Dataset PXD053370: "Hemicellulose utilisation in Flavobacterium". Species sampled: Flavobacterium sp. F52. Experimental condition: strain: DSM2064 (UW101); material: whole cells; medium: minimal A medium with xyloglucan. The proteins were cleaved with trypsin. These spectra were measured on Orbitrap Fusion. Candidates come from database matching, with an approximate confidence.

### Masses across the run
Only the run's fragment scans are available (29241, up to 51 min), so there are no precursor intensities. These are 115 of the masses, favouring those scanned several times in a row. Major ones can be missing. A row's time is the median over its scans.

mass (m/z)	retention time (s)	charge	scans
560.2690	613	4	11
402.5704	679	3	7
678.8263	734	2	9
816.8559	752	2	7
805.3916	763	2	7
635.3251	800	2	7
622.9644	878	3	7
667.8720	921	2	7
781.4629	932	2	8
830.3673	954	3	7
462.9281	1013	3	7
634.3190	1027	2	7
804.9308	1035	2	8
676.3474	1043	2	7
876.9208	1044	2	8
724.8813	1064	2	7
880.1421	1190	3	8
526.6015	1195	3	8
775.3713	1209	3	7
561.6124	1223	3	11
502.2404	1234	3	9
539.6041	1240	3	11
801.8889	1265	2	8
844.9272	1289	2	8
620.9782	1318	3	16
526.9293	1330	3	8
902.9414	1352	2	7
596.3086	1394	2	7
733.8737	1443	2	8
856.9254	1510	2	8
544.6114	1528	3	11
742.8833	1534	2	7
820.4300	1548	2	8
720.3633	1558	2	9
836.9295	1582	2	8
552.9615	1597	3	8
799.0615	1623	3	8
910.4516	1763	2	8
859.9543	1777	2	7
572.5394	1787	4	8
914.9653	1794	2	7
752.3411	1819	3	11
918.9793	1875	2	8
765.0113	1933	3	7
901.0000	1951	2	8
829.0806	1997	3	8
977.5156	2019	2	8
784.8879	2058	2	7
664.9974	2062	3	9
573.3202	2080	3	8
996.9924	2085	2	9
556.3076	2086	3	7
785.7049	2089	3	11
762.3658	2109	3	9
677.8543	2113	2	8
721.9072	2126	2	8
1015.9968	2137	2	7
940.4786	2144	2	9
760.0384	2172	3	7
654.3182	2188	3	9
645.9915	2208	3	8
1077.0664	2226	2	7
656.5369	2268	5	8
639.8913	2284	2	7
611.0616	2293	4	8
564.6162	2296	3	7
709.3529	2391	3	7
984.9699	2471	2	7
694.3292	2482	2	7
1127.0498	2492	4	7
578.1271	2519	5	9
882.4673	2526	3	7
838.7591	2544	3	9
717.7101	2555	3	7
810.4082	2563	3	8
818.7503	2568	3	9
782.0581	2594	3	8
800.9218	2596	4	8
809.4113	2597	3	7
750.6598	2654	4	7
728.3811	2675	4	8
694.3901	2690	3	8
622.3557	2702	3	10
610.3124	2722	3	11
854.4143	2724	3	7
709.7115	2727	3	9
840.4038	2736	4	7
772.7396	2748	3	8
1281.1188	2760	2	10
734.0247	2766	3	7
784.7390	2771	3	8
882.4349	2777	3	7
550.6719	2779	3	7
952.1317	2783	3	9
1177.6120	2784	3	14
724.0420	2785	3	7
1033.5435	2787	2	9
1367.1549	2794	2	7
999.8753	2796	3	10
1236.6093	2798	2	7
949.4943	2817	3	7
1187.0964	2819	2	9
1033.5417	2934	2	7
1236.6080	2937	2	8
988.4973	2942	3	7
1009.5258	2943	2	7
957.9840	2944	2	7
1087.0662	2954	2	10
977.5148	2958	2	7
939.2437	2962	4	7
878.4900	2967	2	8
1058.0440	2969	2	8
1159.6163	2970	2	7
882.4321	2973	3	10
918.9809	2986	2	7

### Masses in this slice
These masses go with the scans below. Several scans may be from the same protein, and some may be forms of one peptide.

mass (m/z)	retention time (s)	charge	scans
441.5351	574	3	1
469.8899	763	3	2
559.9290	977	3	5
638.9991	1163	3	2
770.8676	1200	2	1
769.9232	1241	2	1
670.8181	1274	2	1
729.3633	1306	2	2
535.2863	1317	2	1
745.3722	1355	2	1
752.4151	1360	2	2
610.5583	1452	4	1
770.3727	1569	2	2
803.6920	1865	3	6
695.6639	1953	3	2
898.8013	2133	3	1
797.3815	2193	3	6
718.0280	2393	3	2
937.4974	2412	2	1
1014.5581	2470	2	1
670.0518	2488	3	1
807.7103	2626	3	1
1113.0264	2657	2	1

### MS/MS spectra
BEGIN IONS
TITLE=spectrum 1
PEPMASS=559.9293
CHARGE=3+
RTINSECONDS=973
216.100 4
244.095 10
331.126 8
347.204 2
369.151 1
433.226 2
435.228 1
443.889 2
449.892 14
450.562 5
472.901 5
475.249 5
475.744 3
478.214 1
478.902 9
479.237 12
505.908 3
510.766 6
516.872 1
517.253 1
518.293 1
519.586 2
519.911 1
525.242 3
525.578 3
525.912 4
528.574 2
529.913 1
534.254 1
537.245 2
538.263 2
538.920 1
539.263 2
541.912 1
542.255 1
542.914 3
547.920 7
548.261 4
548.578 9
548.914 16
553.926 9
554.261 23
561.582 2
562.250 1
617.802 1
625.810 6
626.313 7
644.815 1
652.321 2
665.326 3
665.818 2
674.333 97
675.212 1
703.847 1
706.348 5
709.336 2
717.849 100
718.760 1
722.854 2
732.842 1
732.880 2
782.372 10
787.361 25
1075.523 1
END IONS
Best candidate: NESPETASRPFDATR
Probability: 0.99
Not ruled out: -
Annotated peaks: 347.204 -> y3+, 706.348 -> y6+, 475.249 -> y8++, 510.766 -> y9++, 625.810 -> y11++, 674.333 -> y12++, 449.892 -> y12+++, 717.849 -> y13++, 478.902 -> y13+++, 782.372 -> y14++, 244.095 -> b2+, 331.126 -> b3+, 665.326 -> y12-H2O++, 665.818 -> y12-NH3++, 709.336 -> y13-NH3++, 478.214 -> b9-NH3++, 216.100 -> a2+, 553.926 -> precursor-H2O+++, 554.261 -> precursor-NH3+++, 479.237 -> y13+++ isotope, 626.313 -> y11++ isotope

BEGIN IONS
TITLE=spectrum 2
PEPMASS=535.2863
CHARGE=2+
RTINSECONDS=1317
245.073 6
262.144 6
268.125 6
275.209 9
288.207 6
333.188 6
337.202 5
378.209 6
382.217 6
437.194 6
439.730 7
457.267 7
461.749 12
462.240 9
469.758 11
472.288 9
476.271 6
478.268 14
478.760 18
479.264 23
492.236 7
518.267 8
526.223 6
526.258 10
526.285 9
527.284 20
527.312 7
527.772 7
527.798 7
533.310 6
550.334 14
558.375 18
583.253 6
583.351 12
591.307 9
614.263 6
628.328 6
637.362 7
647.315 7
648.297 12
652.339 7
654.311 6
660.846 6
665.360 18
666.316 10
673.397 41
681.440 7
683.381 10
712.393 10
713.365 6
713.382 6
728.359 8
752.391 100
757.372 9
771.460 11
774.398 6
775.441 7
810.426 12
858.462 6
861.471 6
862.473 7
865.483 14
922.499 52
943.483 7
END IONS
Best candidate: FGISDQFKK
Probability: 0.99
Not ruled out: -
Annotated peaks: 275.209 -> y2+, 550.334 -> y4+, 665.360 -> y5+, 333.188 -> y5++, 752.391 -> y6+, 865.483 -> y7+, 922.499 -> y8+, 461.749 -> y8++, 648.297 -> b6+, 462.240 -> b8++, 533.310 -> y4-NH3+, 526.285 -> precursor-H2O++

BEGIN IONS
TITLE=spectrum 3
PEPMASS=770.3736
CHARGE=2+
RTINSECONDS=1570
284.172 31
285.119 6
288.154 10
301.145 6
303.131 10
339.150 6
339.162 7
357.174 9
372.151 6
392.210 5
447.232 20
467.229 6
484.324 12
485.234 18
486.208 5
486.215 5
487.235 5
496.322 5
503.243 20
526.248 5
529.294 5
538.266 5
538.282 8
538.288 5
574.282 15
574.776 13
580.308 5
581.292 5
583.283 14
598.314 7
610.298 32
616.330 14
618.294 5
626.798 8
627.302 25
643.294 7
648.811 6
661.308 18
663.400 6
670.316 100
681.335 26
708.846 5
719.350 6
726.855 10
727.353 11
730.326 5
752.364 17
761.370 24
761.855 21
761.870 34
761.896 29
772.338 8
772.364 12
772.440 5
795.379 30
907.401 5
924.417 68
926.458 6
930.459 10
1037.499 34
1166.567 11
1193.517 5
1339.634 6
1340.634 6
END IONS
Best candidate: SISSQIENAYYHK
Probability: 0.99
Not ruled out: -
Annotated peaks: 284.172 -> y2+, 447.232 -> y3+, 610.298 -> y4+, 681.335 -> y5+, 795.379 -> y6+, 924.417 -> y7+, 1037.499 -> y8+, 583.283 -> y9++, 626.798 -> y10++, 1339.634 -> y11+, 670.316 -> y11++, 726.855 -> y12++, 288.154 -> b3+, 503.243 -> b5+, 616.330 -> b6+, 930.459 -> b9+, 907.401 -> y7-NH3+, 574.282 -> y9-H2O++, 574.776 -> y9-NH3++, 618.294 -> y10-NH3++, 661.308 -> y11-H2O++, 357.174 -> b4-H2O+, 485.234 -> b5-H2O+, 486.215 -> b5-NH3+, 598.314 -> b6-H2O+, 727.353 -> b7-H2O+, 761.370 -> precursor-H2O++, 761.855 -> precursor-NH3++, 285.119 -> int(SSQ-H2O), 303.131 -> int(SSQ), 761.870 -> precursor-H2O++ isotope, 1340.634 -> y11+ isotope

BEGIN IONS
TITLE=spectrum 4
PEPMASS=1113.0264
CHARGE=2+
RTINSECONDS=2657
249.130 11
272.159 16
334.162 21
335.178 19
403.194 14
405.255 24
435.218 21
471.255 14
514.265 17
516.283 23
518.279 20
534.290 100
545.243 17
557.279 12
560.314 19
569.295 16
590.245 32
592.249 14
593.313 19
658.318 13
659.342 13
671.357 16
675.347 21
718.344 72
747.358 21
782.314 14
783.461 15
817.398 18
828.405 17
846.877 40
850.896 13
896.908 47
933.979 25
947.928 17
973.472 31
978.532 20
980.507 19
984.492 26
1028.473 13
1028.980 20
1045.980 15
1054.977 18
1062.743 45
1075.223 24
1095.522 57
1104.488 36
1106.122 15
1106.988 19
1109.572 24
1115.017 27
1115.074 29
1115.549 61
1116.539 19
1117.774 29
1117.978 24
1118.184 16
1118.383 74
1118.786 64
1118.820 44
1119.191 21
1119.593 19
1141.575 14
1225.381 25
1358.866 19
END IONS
Best candidate: LGYVTPEDFEAWVKPEDMV
Probability: 0.90
Not ruled out: -
Annotated peaks: 249.130 -> y2+, 590.245 -> y5+, 718.344 -> y6+, 817.398 -> y7+, 896.908 -> y15++, 534.290 -> b5+, 516.283 -> b5-H2O+, 1045.980 -> b18-NH3++

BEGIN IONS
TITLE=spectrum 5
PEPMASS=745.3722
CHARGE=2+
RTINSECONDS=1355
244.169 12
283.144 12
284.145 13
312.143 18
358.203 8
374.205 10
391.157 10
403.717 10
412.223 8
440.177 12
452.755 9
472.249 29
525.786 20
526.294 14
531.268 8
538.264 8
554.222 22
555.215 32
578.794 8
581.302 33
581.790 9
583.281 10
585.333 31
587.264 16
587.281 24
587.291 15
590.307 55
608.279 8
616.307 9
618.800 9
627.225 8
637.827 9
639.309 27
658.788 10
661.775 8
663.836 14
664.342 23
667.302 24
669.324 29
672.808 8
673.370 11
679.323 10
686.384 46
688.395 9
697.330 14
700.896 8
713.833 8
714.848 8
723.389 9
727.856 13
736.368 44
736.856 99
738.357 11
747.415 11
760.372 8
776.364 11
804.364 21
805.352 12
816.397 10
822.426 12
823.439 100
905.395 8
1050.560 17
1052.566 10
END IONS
Best candidate: YFENIHTLNNPK
Probability: 0.99
Not ruled out: -
Annotated peaks: 358.203 -> y3+, 472.249 -> y4+, 585.333 -> y5+, 686.384 -> y6+, 823.439 -> y7+, 412.223 -> y7++, 1050.560 -> y9+, 525.786 -> y9++, 590.307 -> y10++, 663.836 -> y11++, 440.177 -> b3+, 554.222 -> b4+, 667.302 -> b5+, 804.364 -> b6+, 581.302 -> y10-H2O++, 581.790 -> y10-NH3++, 283.144 -> a2+, 639.309 -> a5+, 776.364 -> a6+, 736.368 -> precursor-H2O++, 736.856 -> precursor-NH3++, 391.157 -> int(FEN)

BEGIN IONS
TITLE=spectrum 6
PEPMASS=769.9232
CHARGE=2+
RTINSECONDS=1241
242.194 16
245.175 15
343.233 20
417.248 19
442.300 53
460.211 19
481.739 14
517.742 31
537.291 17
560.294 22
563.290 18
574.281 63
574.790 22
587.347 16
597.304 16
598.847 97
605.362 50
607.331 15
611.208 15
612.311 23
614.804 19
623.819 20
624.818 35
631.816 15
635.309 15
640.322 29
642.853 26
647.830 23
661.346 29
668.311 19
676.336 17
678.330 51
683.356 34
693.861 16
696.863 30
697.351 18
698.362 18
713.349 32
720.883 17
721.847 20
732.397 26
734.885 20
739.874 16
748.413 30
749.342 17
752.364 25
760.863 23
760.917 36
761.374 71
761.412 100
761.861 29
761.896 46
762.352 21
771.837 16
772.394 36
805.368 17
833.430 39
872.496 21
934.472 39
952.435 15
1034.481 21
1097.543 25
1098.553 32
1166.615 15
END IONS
Best candidate: KITVYTTAADTNLK
Probability: 0.99
Not ruled out: -
Annotated peaks: 661.346 -> y6+, 732.397 -> y7+, 833.430 -> y8+, 934.472 -> y9+, 1097.543 -> y10+, 343.233 -> b3+, 442.300 -> b4+, 605.362 -> b5+, 640.322 -> b12++, 696.863 -> b13++, 697.351 -> y13-NH3++, 587.347 -> b5-H2O+, 574.790 -> b11-NH3++, 631.816 -> b12-NH3++, 760.917 -> precursor-H2O++, 761.412 -> precursor-NH3++, 1098.553 -> y10+ isotope

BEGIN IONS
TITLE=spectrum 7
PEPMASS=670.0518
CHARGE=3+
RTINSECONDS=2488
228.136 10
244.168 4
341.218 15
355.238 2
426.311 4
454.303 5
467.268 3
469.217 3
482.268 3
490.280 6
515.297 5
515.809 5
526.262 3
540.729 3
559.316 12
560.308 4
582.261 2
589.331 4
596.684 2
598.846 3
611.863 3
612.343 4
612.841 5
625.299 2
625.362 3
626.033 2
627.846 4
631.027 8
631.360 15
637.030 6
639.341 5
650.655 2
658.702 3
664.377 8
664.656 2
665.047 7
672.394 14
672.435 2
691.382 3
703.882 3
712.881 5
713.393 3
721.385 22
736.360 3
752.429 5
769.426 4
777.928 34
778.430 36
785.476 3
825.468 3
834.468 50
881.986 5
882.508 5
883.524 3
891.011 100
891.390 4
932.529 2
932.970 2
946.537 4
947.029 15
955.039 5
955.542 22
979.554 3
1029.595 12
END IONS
Best candidate: VQLILTSHSPFLISDLPK
Probability: 0.99
Not ruled out: -
Annotated peaks: 244.168 -> y2+, 672.394 -> y6+, 785.476 -> y7+, 932.529 -> y8+, 1029.595 -> y9+, 515.297 -> y9++, 721.385 -> y13++, 777.928 -> y14++, 834.468 -> y15++, 891.011 -> y16++, 955.039 -> y17++, 637.030 -> y17+++, 228.136 -> b2+, 341.218 -> b3+, 454.303 -> b4+, 979.554 -> b9+, 490.280 -> b9++, 612.343 -> b11++, 712.881 -> y13-NH3++, 769.426 -> y14-NH3++, 825.468 -> y15-H2O++, 882.508 -> y16-NH3++, 946.537 -> y17-NH3++, 664.377 -> precursor-NH3+++, 469.217 -> int(HSPF), 612.841 -> b11++ isotope, 778.430 -> y14++ isotope

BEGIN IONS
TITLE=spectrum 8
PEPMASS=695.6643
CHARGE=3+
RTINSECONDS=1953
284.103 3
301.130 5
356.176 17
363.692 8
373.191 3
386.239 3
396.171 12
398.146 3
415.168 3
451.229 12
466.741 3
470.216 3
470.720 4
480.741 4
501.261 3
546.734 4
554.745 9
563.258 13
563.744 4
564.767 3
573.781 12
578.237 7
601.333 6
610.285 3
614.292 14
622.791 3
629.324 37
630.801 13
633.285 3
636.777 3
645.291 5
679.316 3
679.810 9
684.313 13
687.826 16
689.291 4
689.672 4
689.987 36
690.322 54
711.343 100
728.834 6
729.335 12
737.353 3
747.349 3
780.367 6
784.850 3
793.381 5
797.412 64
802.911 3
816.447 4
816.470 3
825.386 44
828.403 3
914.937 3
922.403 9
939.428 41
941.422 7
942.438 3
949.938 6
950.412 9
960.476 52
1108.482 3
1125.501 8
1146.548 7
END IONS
Best candidate: unidentified

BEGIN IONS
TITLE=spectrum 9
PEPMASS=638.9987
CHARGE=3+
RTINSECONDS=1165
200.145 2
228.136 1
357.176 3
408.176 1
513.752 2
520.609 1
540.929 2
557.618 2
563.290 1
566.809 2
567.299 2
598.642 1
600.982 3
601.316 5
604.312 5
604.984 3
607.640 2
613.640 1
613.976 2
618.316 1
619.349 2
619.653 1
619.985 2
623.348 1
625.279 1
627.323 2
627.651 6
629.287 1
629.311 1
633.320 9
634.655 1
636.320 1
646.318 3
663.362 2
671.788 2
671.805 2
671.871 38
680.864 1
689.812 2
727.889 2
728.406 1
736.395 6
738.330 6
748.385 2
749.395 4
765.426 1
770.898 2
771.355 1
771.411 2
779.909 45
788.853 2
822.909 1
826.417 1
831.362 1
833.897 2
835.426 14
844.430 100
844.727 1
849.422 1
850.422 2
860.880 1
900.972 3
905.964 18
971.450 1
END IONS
Best candidate: NIESEPIRIDETTNKR
Probability: 0.99
Not ruled out: -
Annotated peaks: 619.349 -> y5+, 748.385 -> y6+, 566.809 -> y9++, 623.348 -> y10++, 671.871 -> y11++, 736.395 -> y12++, 779.909 -> y13++, 844.430 -> y14++, 563.290 -> y14+++, 900.972 -> y15++, 600.982 -> y15+++, 228.136 -> b2+, 357.176 -> b3+, 663.362 -> y11-NH3++, 727.889 -> y12-NH3++, 770.898 -> y13-H2O++, 835.426 -> y14-H2O++, 633.320 -> precursor-NH3+++, 601.316 -> y15+++ isotope

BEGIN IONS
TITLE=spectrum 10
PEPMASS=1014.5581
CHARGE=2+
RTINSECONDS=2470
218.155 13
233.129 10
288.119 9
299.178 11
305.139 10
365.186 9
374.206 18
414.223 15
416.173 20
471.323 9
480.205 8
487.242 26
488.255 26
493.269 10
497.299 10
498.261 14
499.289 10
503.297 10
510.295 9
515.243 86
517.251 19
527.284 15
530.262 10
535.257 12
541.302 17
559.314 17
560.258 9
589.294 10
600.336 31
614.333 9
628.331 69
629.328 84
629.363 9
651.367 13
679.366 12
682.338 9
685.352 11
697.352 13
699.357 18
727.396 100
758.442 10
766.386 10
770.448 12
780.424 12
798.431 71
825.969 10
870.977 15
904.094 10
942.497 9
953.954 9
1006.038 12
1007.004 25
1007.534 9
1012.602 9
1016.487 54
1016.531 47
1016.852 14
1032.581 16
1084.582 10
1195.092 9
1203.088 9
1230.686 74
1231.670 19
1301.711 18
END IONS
Best candidate: TN[Deamidated]AQVIVAPTFVNLQAAAAK
Probability: 0.85
Not ruled out: something unlisted (0.15)
Annotated peaks: 559.314 -> y6+, 1032.581 -> y10+, 1230.686 -> y12+, 1301.711 -> y13+, 651.367 -> y13++, 288.119 -> b3+, 416.173 -> b4+, 515.243 -> b5+, 628.331 -> b6+, 727.396 -> b7+, 798.431 -> b8+, 780.424 -> b8-H2O+, 600.336 -> a6+, 1006.038 -> precursor-NH3++

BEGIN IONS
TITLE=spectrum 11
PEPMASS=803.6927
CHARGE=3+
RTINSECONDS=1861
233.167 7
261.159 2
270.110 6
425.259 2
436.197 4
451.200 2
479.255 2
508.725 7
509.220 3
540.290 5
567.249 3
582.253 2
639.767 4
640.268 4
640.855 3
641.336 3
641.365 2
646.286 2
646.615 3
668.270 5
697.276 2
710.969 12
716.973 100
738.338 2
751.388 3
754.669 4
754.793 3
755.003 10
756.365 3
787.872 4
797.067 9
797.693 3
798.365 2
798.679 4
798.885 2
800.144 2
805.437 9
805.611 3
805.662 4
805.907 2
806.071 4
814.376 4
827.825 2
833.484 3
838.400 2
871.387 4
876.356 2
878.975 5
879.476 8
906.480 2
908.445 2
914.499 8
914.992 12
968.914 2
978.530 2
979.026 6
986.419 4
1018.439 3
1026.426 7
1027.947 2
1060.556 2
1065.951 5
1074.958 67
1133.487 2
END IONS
Best candidate: FLPDGKVDMASDFDDDTDIHR
Probability: 0.99
Not ruled out: -
Annotated peaks: 425.259 -> y3+, 540.290 -> y4+, 641.336 -> y5+, 756.365 -> y6+, 871.387 -> y7+, 436.197 -> y7++, 986.419 -> y8+, 1133.487 -> y9+, 567.249 -> y9++, 668.270 -> y11++, 876.356 -> y15++, 968.914 -> y17++, 1026.426 -> y18++, 1074.958 -> y19++, 716.973 -> y19+++, 754.669 -> y20+++, 261.159 -> b2+, 1065.951 -> y19-H2O++, 233.167 -> a2+, 797.693 -> precursor-H2O+++, 755.003 -> y20+++ isotope

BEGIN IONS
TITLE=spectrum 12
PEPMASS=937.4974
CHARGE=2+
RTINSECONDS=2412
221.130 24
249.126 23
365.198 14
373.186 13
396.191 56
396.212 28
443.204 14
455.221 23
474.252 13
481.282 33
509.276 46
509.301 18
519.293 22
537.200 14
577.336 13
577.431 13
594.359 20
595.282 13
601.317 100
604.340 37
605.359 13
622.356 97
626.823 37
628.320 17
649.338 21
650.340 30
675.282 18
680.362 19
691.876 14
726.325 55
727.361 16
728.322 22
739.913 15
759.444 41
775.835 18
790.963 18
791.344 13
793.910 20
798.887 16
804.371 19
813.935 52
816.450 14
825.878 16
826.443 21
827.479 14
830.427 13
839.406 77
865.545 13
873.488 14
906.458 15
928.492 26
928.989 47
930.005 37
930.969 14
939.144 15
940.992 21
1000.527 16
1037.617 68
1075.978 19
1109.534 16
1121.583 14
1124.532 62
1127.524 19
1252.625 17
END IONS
Best candidate: TFFLLKPNTYMNLSGK
Probability: 0.90
Not ruled out: -
Annotated peaks: 649.338 -> y6+, 1124.532 -> y10+, 1252.625 -> y11+, 626.823 -> y11++, 739.913 -> y13++, 249.126 -> b2+, 396.191 -> b3+, 509.276 -> b4+, 622.356 -> b5+, 481.282 -> b8++, 604.340 -> b5-H2O+, 727.361 -> b12-NH3++, 221.130 -> a2+, 928.492 -> precursor-H2O++, 928.989 -> precursor-NH3++

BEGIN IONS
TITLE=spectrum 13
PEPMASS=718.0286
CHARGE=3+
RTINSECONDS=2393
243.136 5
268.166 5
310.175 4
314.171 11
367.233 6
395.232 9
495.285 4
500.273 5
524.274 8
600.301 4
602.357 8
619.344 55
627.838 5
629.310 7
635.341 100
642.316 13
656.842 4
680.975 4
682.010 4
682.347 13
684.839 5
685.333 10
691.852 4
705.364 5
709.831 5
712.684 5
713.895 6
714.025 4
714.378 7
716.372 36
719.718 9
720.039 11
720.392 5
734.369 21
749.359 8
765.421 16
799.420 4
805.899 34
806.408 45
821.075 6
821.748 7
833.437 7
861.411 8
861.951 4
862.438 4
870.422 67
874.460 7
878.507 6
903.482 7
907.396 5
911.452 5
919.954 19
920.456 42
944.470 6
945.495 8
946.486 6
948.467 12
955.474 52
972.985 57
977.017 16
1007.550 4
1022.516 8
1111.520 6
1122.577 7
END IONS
Best candidate: ELAVELEKEYDVDPDFIK
Probability: 0.99
Not ruled out: -
Annotated peaks: 619.344 -> y5+, 310.175 -> y5++, 734.369 -> y6+, 833.437 -> y7+, 948.467 -> y8+, 1111.520 -> y9+, 684.839 -> y11++, 749.359 -> y12++, 805.899 -> y13++, 870.422 -> y14++, 919.954 -> y15++, 955.474 -> y16++, 243.136 -> b2+, 314.171 -> b3+, 861.411 -> y14-H2O++, 911.452 -> y15-NH3++, 395.232 -> b4-H2O+, 524.274 -> b5-H2O+, 500.273 -> int(ELEK), 806.408 -> y13++ isotope

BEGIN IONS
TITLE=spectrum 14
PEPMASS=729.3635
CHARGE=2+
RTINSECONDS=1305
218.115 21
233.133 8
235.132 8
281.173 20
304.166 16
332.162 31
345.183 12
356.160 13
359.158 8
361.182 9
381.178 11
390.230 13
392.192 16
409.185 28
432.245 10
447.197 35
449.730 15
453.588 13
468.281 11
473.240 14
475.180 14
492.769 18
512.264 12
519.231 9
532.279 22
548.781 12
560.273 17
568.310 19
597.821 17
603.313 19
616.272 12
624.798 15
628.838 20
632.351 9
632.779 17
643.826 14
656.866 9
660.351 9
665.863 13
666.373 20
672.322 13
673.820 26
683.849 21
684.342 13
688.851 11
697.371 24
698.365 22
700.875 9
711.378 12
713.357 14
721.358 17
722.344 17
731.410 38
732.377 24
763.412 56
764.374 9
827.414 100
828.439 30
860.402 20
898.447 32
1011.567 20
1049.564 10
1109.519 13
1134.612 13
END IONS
Best candidate: M[Oxidation]IADIAPAHISM[Oxidation]R
Probability: 0.90
Not ruled out: -
Annotated peaks: 409.185 -> y3+, 827.414 -> y7+, 898.447 -> y8+, 449.730 -> y8++, 332.162 -> b3+, 560.273 -> b5+, 233.133 -> a2+, 304.166 -> a3+, 532.279 -> a5+

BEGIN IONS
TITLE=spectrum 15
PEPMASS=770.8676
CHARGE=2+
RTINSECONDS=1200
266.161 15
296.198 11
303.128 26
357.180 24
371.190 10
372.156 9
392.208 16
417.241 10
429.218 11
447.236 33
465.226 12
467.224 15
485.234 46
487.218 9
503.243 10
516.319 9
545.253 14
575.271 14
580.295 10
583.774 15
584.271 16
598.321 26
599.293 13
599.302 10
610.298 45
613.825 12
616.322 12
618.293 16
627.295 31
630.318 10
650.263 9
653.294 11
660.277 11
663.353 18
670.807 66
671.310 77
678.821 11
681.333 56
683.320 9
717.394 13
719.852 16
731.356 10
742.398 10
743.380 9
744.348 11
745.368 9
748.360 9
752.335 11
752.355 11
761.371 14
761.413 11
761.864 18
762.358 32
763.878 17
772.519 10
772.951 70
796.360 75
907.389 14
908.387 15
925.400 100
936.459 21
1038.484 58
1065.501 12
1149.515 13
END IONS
Relative to scan 3, this peptide measures about 0.99 Da heavier. Shared peaks include that scan's b5+, b6+, y3+, y4+ and y5+. Moved by the same mass, divided by the ion's charge: scan 3's y6+ to 796.360, y7+ to 925.400, y8+ to 1038.484, y9++ to 583.774, y10++ to 627.295.
Best candidate: SISSQIEN[Deamidated]AYYHK
Probability: 0.99
Not ruled out: -
Annotated peaks: 447.236 -> y3+, 610.298 -> y4+, 681.333 -> y5+, 796.360 -> y6+, 925.400 -> y7+, 1038.484 -> y8+, 583.774 -> y9++, 627.295 -> y10++, 670.807 -> y11++, 503.243 -> b5+, 616.322 -> b6+, 745.368 -> b7+, 266.161 -> y2-H2O+, 907.389 -> y7-H2O+, 1149.515 -> y9-NH3+, 485.234 -> b5-H2O+, 598.321 -> b6-H2O+, 599.302 -> b6-NH3+, 761.864 -> precursor-H2O++, 762.358 -> precursor-NH3++, 303.128 -> int(SSQ), 371.190 -> int(QIE), 584.271 -> y9++ isotope, 671.310 -> y11++ isotope, 908.387 -> y7-H2O+ isotope

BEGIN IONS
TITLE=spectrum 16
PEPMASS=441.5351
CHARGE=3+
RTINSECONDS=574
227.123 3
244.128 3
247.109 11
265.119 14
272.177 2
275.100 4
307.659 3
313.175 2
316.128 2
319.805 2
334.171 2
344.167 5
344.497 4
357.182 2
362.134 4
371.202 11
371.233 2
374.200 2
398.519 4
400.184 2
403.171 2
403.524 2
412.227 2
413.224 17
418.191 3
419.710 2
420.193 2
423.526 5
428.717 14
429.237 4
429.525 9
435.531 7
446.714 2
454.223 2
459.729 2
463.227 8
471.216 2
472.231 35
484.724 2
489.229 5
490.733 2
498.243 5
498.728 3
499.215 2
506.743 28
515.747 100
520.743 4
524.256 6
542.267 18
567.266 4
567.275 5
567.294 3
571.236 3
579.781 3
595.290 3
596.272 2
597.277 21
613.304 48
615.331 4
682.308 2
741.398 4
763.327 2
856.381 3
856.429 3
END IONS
Best candidate: EYSSDKAETHR
Probability: 0.99
Not ruled out: -
Annotated peaks: 413.224 -> y3+, 542.267 -> y4+, 613.304 -> y5+, 741.398 -> y6+, 371.202 -> y6++, 856.429 -> y7+, 428.717 -> y7++, 472.231 -> y8++, 515.747 -> y9++, 344.167 -> y9+++, 597.277 -> y10++, 398.519 -> y10+++, 524.256 -> y4-H2O+, 595.290 -> y5-H2O+, 596.272 -> y5-NH3+, 419.710 -> y7-H2O++, 463.227 -> y8-H2O++, 506.743 -> y9-H2O++, 275.100 -> b2-H2O+, 362.134 -> b3-H2O+, 763.327 -> b7-H2O+, 265.119 -> a2+, 435.531 -> precursor-H2O+++, 244.128 -> int(DK), 418.191 -> int(SSDK)

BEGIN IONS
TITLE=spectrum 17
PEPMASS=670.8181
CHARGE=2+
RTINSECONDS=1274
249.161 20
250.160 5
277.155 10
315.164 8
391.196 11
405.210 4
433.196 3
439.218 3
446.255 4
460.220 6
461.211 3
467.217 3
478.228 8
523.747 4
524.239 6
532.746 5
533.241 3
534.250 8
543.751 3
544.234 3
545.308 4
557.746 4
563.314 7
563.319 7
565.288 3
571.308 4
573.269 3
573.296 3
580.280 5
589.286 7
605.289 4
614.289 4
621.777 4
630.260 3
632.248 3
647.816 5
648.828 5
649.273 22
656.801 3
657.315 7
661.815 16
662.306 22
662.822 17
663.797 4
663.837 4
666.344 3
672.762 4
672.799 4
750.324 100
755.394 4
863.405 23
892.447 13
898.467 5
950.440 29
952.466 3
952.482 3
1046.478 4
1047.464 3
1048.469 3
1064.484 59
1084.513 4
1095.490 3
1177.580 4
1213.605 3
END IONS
Best candidate: YLNSITDETER
Probability: 0.99
Not ruled out: -
Annotated peaks: 405.210 -> y3+, 534.250 -> y4+, 649.273 -> y5+, 750.324 -> y6+, 863.405 -> y7+, 950.440 -> y8+, 1064.484 -> y9+, 532.746 -> y9++, 1177.580 -> y10+, 589.286 -> y10++, 277.155 -> b2+, 391.196 -> b3+, 478.228 -> b4+, 632.248 -> y5-NH3+, 467.217 -> y8-NH3++, 1046.478 -> y9-H2O+, 1047.464 -> y9-NH3+, 523.747 -> y9-H2O++, 524.239 -> y9-NH3++, 580.280 -> y10-H2O++, 460.220 -> b4-H2O+, 573.296 -> b5-H2O+, 249.161 -> a2+, 661.815 -> precursor-H2O++, 662.306 -> precursor-NH3++, 315.164 -> int(LNS), 1048.469 -> y9-NH3+ isotope

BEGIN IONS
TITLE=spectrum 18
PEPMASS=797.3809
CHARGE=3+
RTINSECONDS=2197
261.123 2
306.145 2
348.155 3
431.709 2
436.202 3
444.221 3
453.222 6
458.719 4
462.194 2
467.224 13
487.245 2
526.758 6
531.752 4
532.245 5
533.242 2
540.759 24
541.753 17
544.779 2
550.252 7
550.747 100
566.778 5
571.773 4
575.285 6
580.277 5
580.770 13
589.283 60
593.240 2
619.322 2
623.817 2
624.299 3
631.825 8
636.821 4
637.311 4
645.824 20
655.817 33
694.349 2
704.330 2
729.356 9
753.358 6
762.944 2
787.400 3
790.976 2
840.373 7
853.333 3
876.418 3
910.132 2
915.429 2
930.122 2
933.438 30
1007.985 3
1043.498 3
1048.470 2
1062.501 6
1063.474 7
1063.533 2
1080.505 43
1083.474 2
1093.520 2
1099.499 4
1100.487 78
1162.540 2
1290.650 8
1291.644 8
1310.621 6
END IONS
Best candidate: unassigned
Seems to contain ions of: GFTANKNEAFPIPYSEFNNTK, charge 3, m/z 797.05; its peaks: 306.145 -> b3+, 619.322 -> b6+, 933.438 -> b9+, 1080.505 -> b10+, 1099.499 -> y9+, 1290.650 -> b12+

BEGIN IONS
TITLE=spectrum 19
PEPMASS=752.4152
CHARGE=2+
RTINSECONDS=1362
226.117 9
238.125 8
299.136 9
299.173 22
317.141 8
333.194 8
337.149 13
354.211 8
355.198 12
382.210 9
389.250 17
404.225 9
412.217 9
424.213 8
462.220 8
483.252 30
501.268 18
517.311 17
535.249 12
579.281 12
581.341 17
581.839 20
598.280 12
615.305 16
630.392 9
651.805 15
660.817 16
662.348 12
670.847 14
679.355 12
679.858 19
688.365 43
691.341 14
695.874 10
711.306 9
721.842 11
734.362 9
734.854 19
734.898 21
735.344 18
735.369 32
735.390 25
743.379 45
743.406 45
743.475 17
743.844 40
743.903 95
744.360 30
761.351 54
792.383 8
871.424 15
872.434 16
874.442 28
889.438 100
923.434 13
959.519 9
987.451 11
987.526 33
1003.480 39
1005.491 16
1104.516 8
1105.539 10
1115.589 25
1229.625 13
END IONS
Best candidate: LNDRFDILQNKK
Probability: 0.99
Not ruled out: -
Annotated peaks: 389.250 -> y3+, 517.311 -> y4+, 630.392 -> y5+, 743.475 -> y6+, 581.341 -> y9++, 695.874 -> y11++, 761.351 -> b6+, 874.442 -> b7+, 987.526 -> b8+, 1115.589 -> b9+, 1229.625 -> b10+, 615.305 -> b10++, 679.355 -> b11++, 670.847 -> b11-NH3++, 743.406 -> precursor-H2O++, 743.903 -> precursor-NH3++, 581.839 -> y9++ isotope, 679.858 -> b11++ isotope
Probable co-eluting peptide: ALNTTNPTGTEAWK, charge 2, m/z 752.37; its peaks: 299.173 -> b3+, 333.194 -> y2+, 404.225 -> y3+, 501.268 -> b5+, 691.341 -> y6+, 792.383 -> y7+, 889.438 -> y8+, 1003.480 -> y9+

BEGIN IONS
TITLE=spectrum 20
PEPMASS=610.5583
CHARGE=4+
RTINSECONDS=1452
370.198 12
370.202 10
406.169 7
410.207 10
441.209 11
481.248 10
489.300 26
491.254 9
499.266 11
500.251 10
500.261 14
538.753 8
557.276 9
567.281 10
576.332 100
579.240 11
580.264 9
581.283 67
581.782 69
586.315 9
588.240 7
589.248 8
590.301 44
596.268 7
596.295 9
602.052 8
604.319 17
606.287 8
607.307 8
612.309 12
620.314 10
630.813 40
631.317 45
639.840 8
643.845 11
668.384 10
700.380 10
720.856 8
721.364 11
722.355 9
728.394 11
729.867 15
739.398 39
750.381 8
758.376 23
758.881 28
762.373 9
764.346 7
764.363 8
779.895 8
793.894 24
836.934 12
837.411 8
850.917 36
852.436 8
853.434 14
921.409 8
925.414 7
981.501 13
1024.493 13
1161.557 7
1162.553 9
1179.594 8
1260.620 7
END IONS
Best candidate: FEEKEVYVHVPTGANYSDVKK
Probability: 0.99
Not ruled out: -
Annotated peaks: 489.300 -> y4+, 576.332 -> y5+, 739.398 -> y6+, 370.202 -> y6++, 853.434 -> y7+, 981.501 -> y9+, 491.254 -> y9++, 1179.594 -> y11+, 590.301 -> y11++, 639.840 -> y12++, 762.373 -> b6+, 925.414 -> b7+, 1024.493 -> b8+, 1161.557 -> b9+, 581.283 -> b9++, 1260.620 -> b10+, 630.813 -> b10++, 729.867 -> b12++, 758.376 -> b13++, 793.894 -> b14++, 850.917 -> b15++, 722.355 -> b19+++, 1162.553 -> y11-NH3+, 581.782 -> y11-NH3++, 631.317 -> y12-NH3++, 720.856 -> b12-H2O++, 721.364 -> b12-NH3++, 406.169 -> int(GANY), 441.209 -> int(PTGAN), 499.266 -> int(VYVH), 758.881 -> b13++ isotope

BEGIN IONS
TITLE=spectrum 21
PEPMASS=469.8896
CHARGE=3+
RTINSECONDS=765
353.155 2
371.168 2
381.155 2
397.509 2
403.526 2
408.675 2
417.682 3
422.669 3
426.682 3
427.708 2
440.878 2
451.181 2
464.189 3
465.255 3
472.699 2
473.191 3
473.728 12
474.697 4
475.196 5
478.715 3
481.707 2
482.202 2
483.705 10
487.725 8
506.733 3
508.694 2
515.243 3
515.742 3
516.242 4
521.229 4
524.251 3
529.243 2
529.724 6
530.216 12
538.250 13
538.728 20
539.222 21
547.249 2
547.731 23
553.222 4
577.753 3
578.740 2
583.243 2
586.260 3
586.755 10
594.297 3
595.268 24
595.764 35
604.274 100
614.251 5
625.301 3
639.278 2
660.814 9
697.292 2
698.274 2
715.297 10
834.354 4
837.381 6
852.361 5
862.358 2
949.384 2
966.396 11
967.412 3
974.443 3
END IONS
Best candidate: SLLQNHTQDHTN
Probability: 0.99
Not ruled out: -
Annotated peaks: 371.168 -> y3+, 614.251 -> y5+, 715.297 -> y6+, 852.361 -> y7+, 426.682 -> y7++, 966.396 -> y8+, 483.705 -> y8++, 547.731 -> y9++, 604.274 -> y10++, 660.814 -> y11++, 440.878 -> y11+++, 353.155 -> y3-H2O+, 697.292 -> y6-H2O+, 698.274 -> y6-NH3+, 834.354 -> y7-H2O+, 417.682 -> y7-H2O++, 474.697 -> y8-H2O++, 475.196 -> y8-NH3++, 538.728 -> y9-H2O++, 539.222 -> y9-NH3++, 595.268 -> y10-H2O++, 595.764 -> y10-NH3++

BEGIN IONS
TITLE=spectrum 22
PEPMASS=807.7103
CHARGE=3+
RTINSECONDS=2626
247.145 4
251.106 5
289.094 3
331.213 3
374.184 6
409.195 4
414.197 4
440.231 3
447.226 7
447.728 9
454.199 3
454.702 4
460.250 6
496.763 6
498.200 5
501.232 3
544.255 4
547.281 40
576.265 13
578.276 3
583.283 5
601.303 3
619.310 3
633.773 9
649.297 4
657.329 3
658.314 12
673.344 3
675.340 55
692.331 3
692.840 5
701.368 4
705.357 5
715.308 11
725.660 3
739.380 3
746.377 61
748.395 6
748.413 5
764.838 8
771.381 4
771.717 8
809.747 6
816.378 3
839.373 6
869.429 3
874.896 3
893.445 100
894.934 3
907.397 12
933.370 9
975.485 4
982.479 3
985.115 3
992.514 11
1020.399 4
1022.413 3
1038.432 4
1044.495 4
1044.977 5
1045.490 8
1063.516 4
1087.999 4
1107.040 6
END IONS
Best candidate: FVSPSTQC[Carbamidomethyl]MIDYVFAQSEVGR
Probability: 0.99
Not ruled out: -
Annotated peaks: 331.213 -> y3+, 460.250 -> y4+, 547.281 -> y5+, 675.340 -> y6+, 746.377 -> y7+, 893.445 -> y8+, 447.226 -> y8++, 992.514 -> y9+, 496.763 -> y9++, 1044.495 -> y18++, 1087.999 -> y19++, 725.660 -> y19+++, 247.145 -> b2+, 619.310 -> b6+, 907.397 -> b8+, 1038.432 -> b9+, 657.329 -> y6-H2O+, 658.314 -> y6-NH3+, 975.485 -> y9-NH3+, 601.303 -> b6-H2O+, 289.094 -> int(QC[Carbamidomethyl]), 414.197 -> int(PSTQ)

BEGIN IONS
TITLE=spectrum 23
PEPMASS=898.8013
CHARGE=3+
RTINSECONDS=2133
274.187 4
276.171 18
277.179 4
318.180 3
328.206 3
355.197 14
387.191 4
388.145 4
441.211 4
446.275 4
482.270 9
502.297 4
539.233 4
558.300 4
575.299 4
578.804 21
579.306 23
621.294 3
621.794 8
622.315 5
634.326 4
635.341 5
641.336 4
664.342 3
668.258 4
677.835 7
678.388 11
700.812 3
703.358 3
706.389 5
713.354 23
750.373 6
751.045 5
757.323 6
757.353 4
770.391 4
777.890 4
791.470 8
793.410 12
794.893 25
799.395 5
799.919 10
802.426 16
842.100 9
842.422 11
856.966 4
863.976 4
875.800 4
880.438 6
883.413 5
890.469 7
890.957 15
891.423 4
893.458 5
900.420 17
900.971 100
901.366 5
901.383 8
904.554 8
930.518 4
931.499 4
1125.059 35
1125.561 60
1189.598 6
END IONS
Best candidate: AVFKPYYDEAGIALPEKPAPFQSR
Probability: 0.90
Not ruled out: -
Annotated peaks: 634.326 -> y5+, 802.426 -> y7+, 930.518 -> y8+, 578.804 -> y10++, 635.341 -> y11++, 1125.059 -> y20++, 842.100 -> y22+++, 318.180 -> b3+, 446.275 -> b4+, 706.389 -> b6+, 621.294 -> b11++, 677.835 -> b12++, 713.354 -> b13++, 355.197 -> int(PEK), 668.258 -> int(PYYDE), 579.306 -> y10++ isotope, 1125.561 -> y20++ isotope
Probable co-eluting peptide: TVSNSFEEILPVPTHK, charge 2, m/z 899.47; its peaks: 482.270 -> y4+, 678.388 -> y6+, 791.470 -> y7+, 904.554 -> y8+

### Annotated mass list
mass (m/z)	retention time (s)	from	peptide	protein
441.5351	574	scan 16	EYSSDKAETHR	-
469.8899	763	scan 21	SLLQNHTQDHTN	-
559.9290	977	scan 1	NESPETASRPFDATR	3-oxoacyl-[acyl-carrier-protein] synthase 2 (A0A444W2Q0)
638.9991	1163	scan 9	NIESEPIRIDETTNKR	-
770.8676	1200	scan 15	SISSQIEN[Deamidated]AYYHK	-
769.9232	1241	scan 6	KITVYTTAADTNLK	-
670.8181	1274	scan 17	YLNSITDETER	-
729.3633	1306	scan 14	M[Oxidation]IADIAPAHISM[Oxidation]R	3-oxoacyl-[acyl-carrier-protein] synthase 2 (A0A444W2Q0)
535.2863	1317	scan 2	FGISDQFKK	pth
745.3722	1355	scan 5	YFENIHTLNNPK	-
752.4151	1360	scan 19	LNDRFDILQNKK	BadF-type ATPase (A0A1G5HCK7)
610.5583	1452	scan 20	FEEKEVYVHVPTGANYSDVKK	-
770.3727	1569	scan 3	SISSQIENAYYHK	-
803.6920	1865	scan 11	FLPDGKVDMASDFDDDTDIHR	-
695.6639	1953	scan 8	not assigned	-
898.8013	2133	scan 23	AVFKPYYDEAGIALPEKPAPFQSR	-
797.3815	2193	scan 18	not assigned	-
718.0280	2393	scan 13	ELAVELEKEYDVDPDFIK	BadF-type ATPase (A0A1G5HCK7)
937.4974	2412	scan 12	TFFLLKPNTYMNLSGK	pth
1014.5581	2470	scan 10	TN[Deamidated]AQVIVAPTFVNLQAAAAK	-
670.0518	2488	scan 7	VQLILTSHSPFLISDLPK	-
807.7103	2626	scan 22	FVSPSTQC[Carbamidomethyl]MIDYVFAQSEVGR	-
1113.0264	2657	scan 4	LGYVTPEDFEAWVKPEDMV	-

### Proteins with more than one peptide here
- Scans 1 and 14: 2 peptides of 3-oxoacyl-[acyl-carrier-protein] synthase 2 (NU08_0742, A0A444W2Q0, Flavobacterium anhuiense). These scans cover residues 139-151 and 214-228 of its 417 residues.
- Scans 2 and 12: 2 peptides of Peptidyl-tRNA hydrolase (pth, A0AAC9D0T5, Flavobacterium anhuiense). These scans cover residues 89-104 and 165-173 of its 221 residues.
- Scans 13 and 19: 2 peptides of BadF-type ATPase (BB050_03001, A0A1G5HCK7, Flavobacterium anhuiense). These scans cover residues 46-57 and 166-183 of its 283 residues.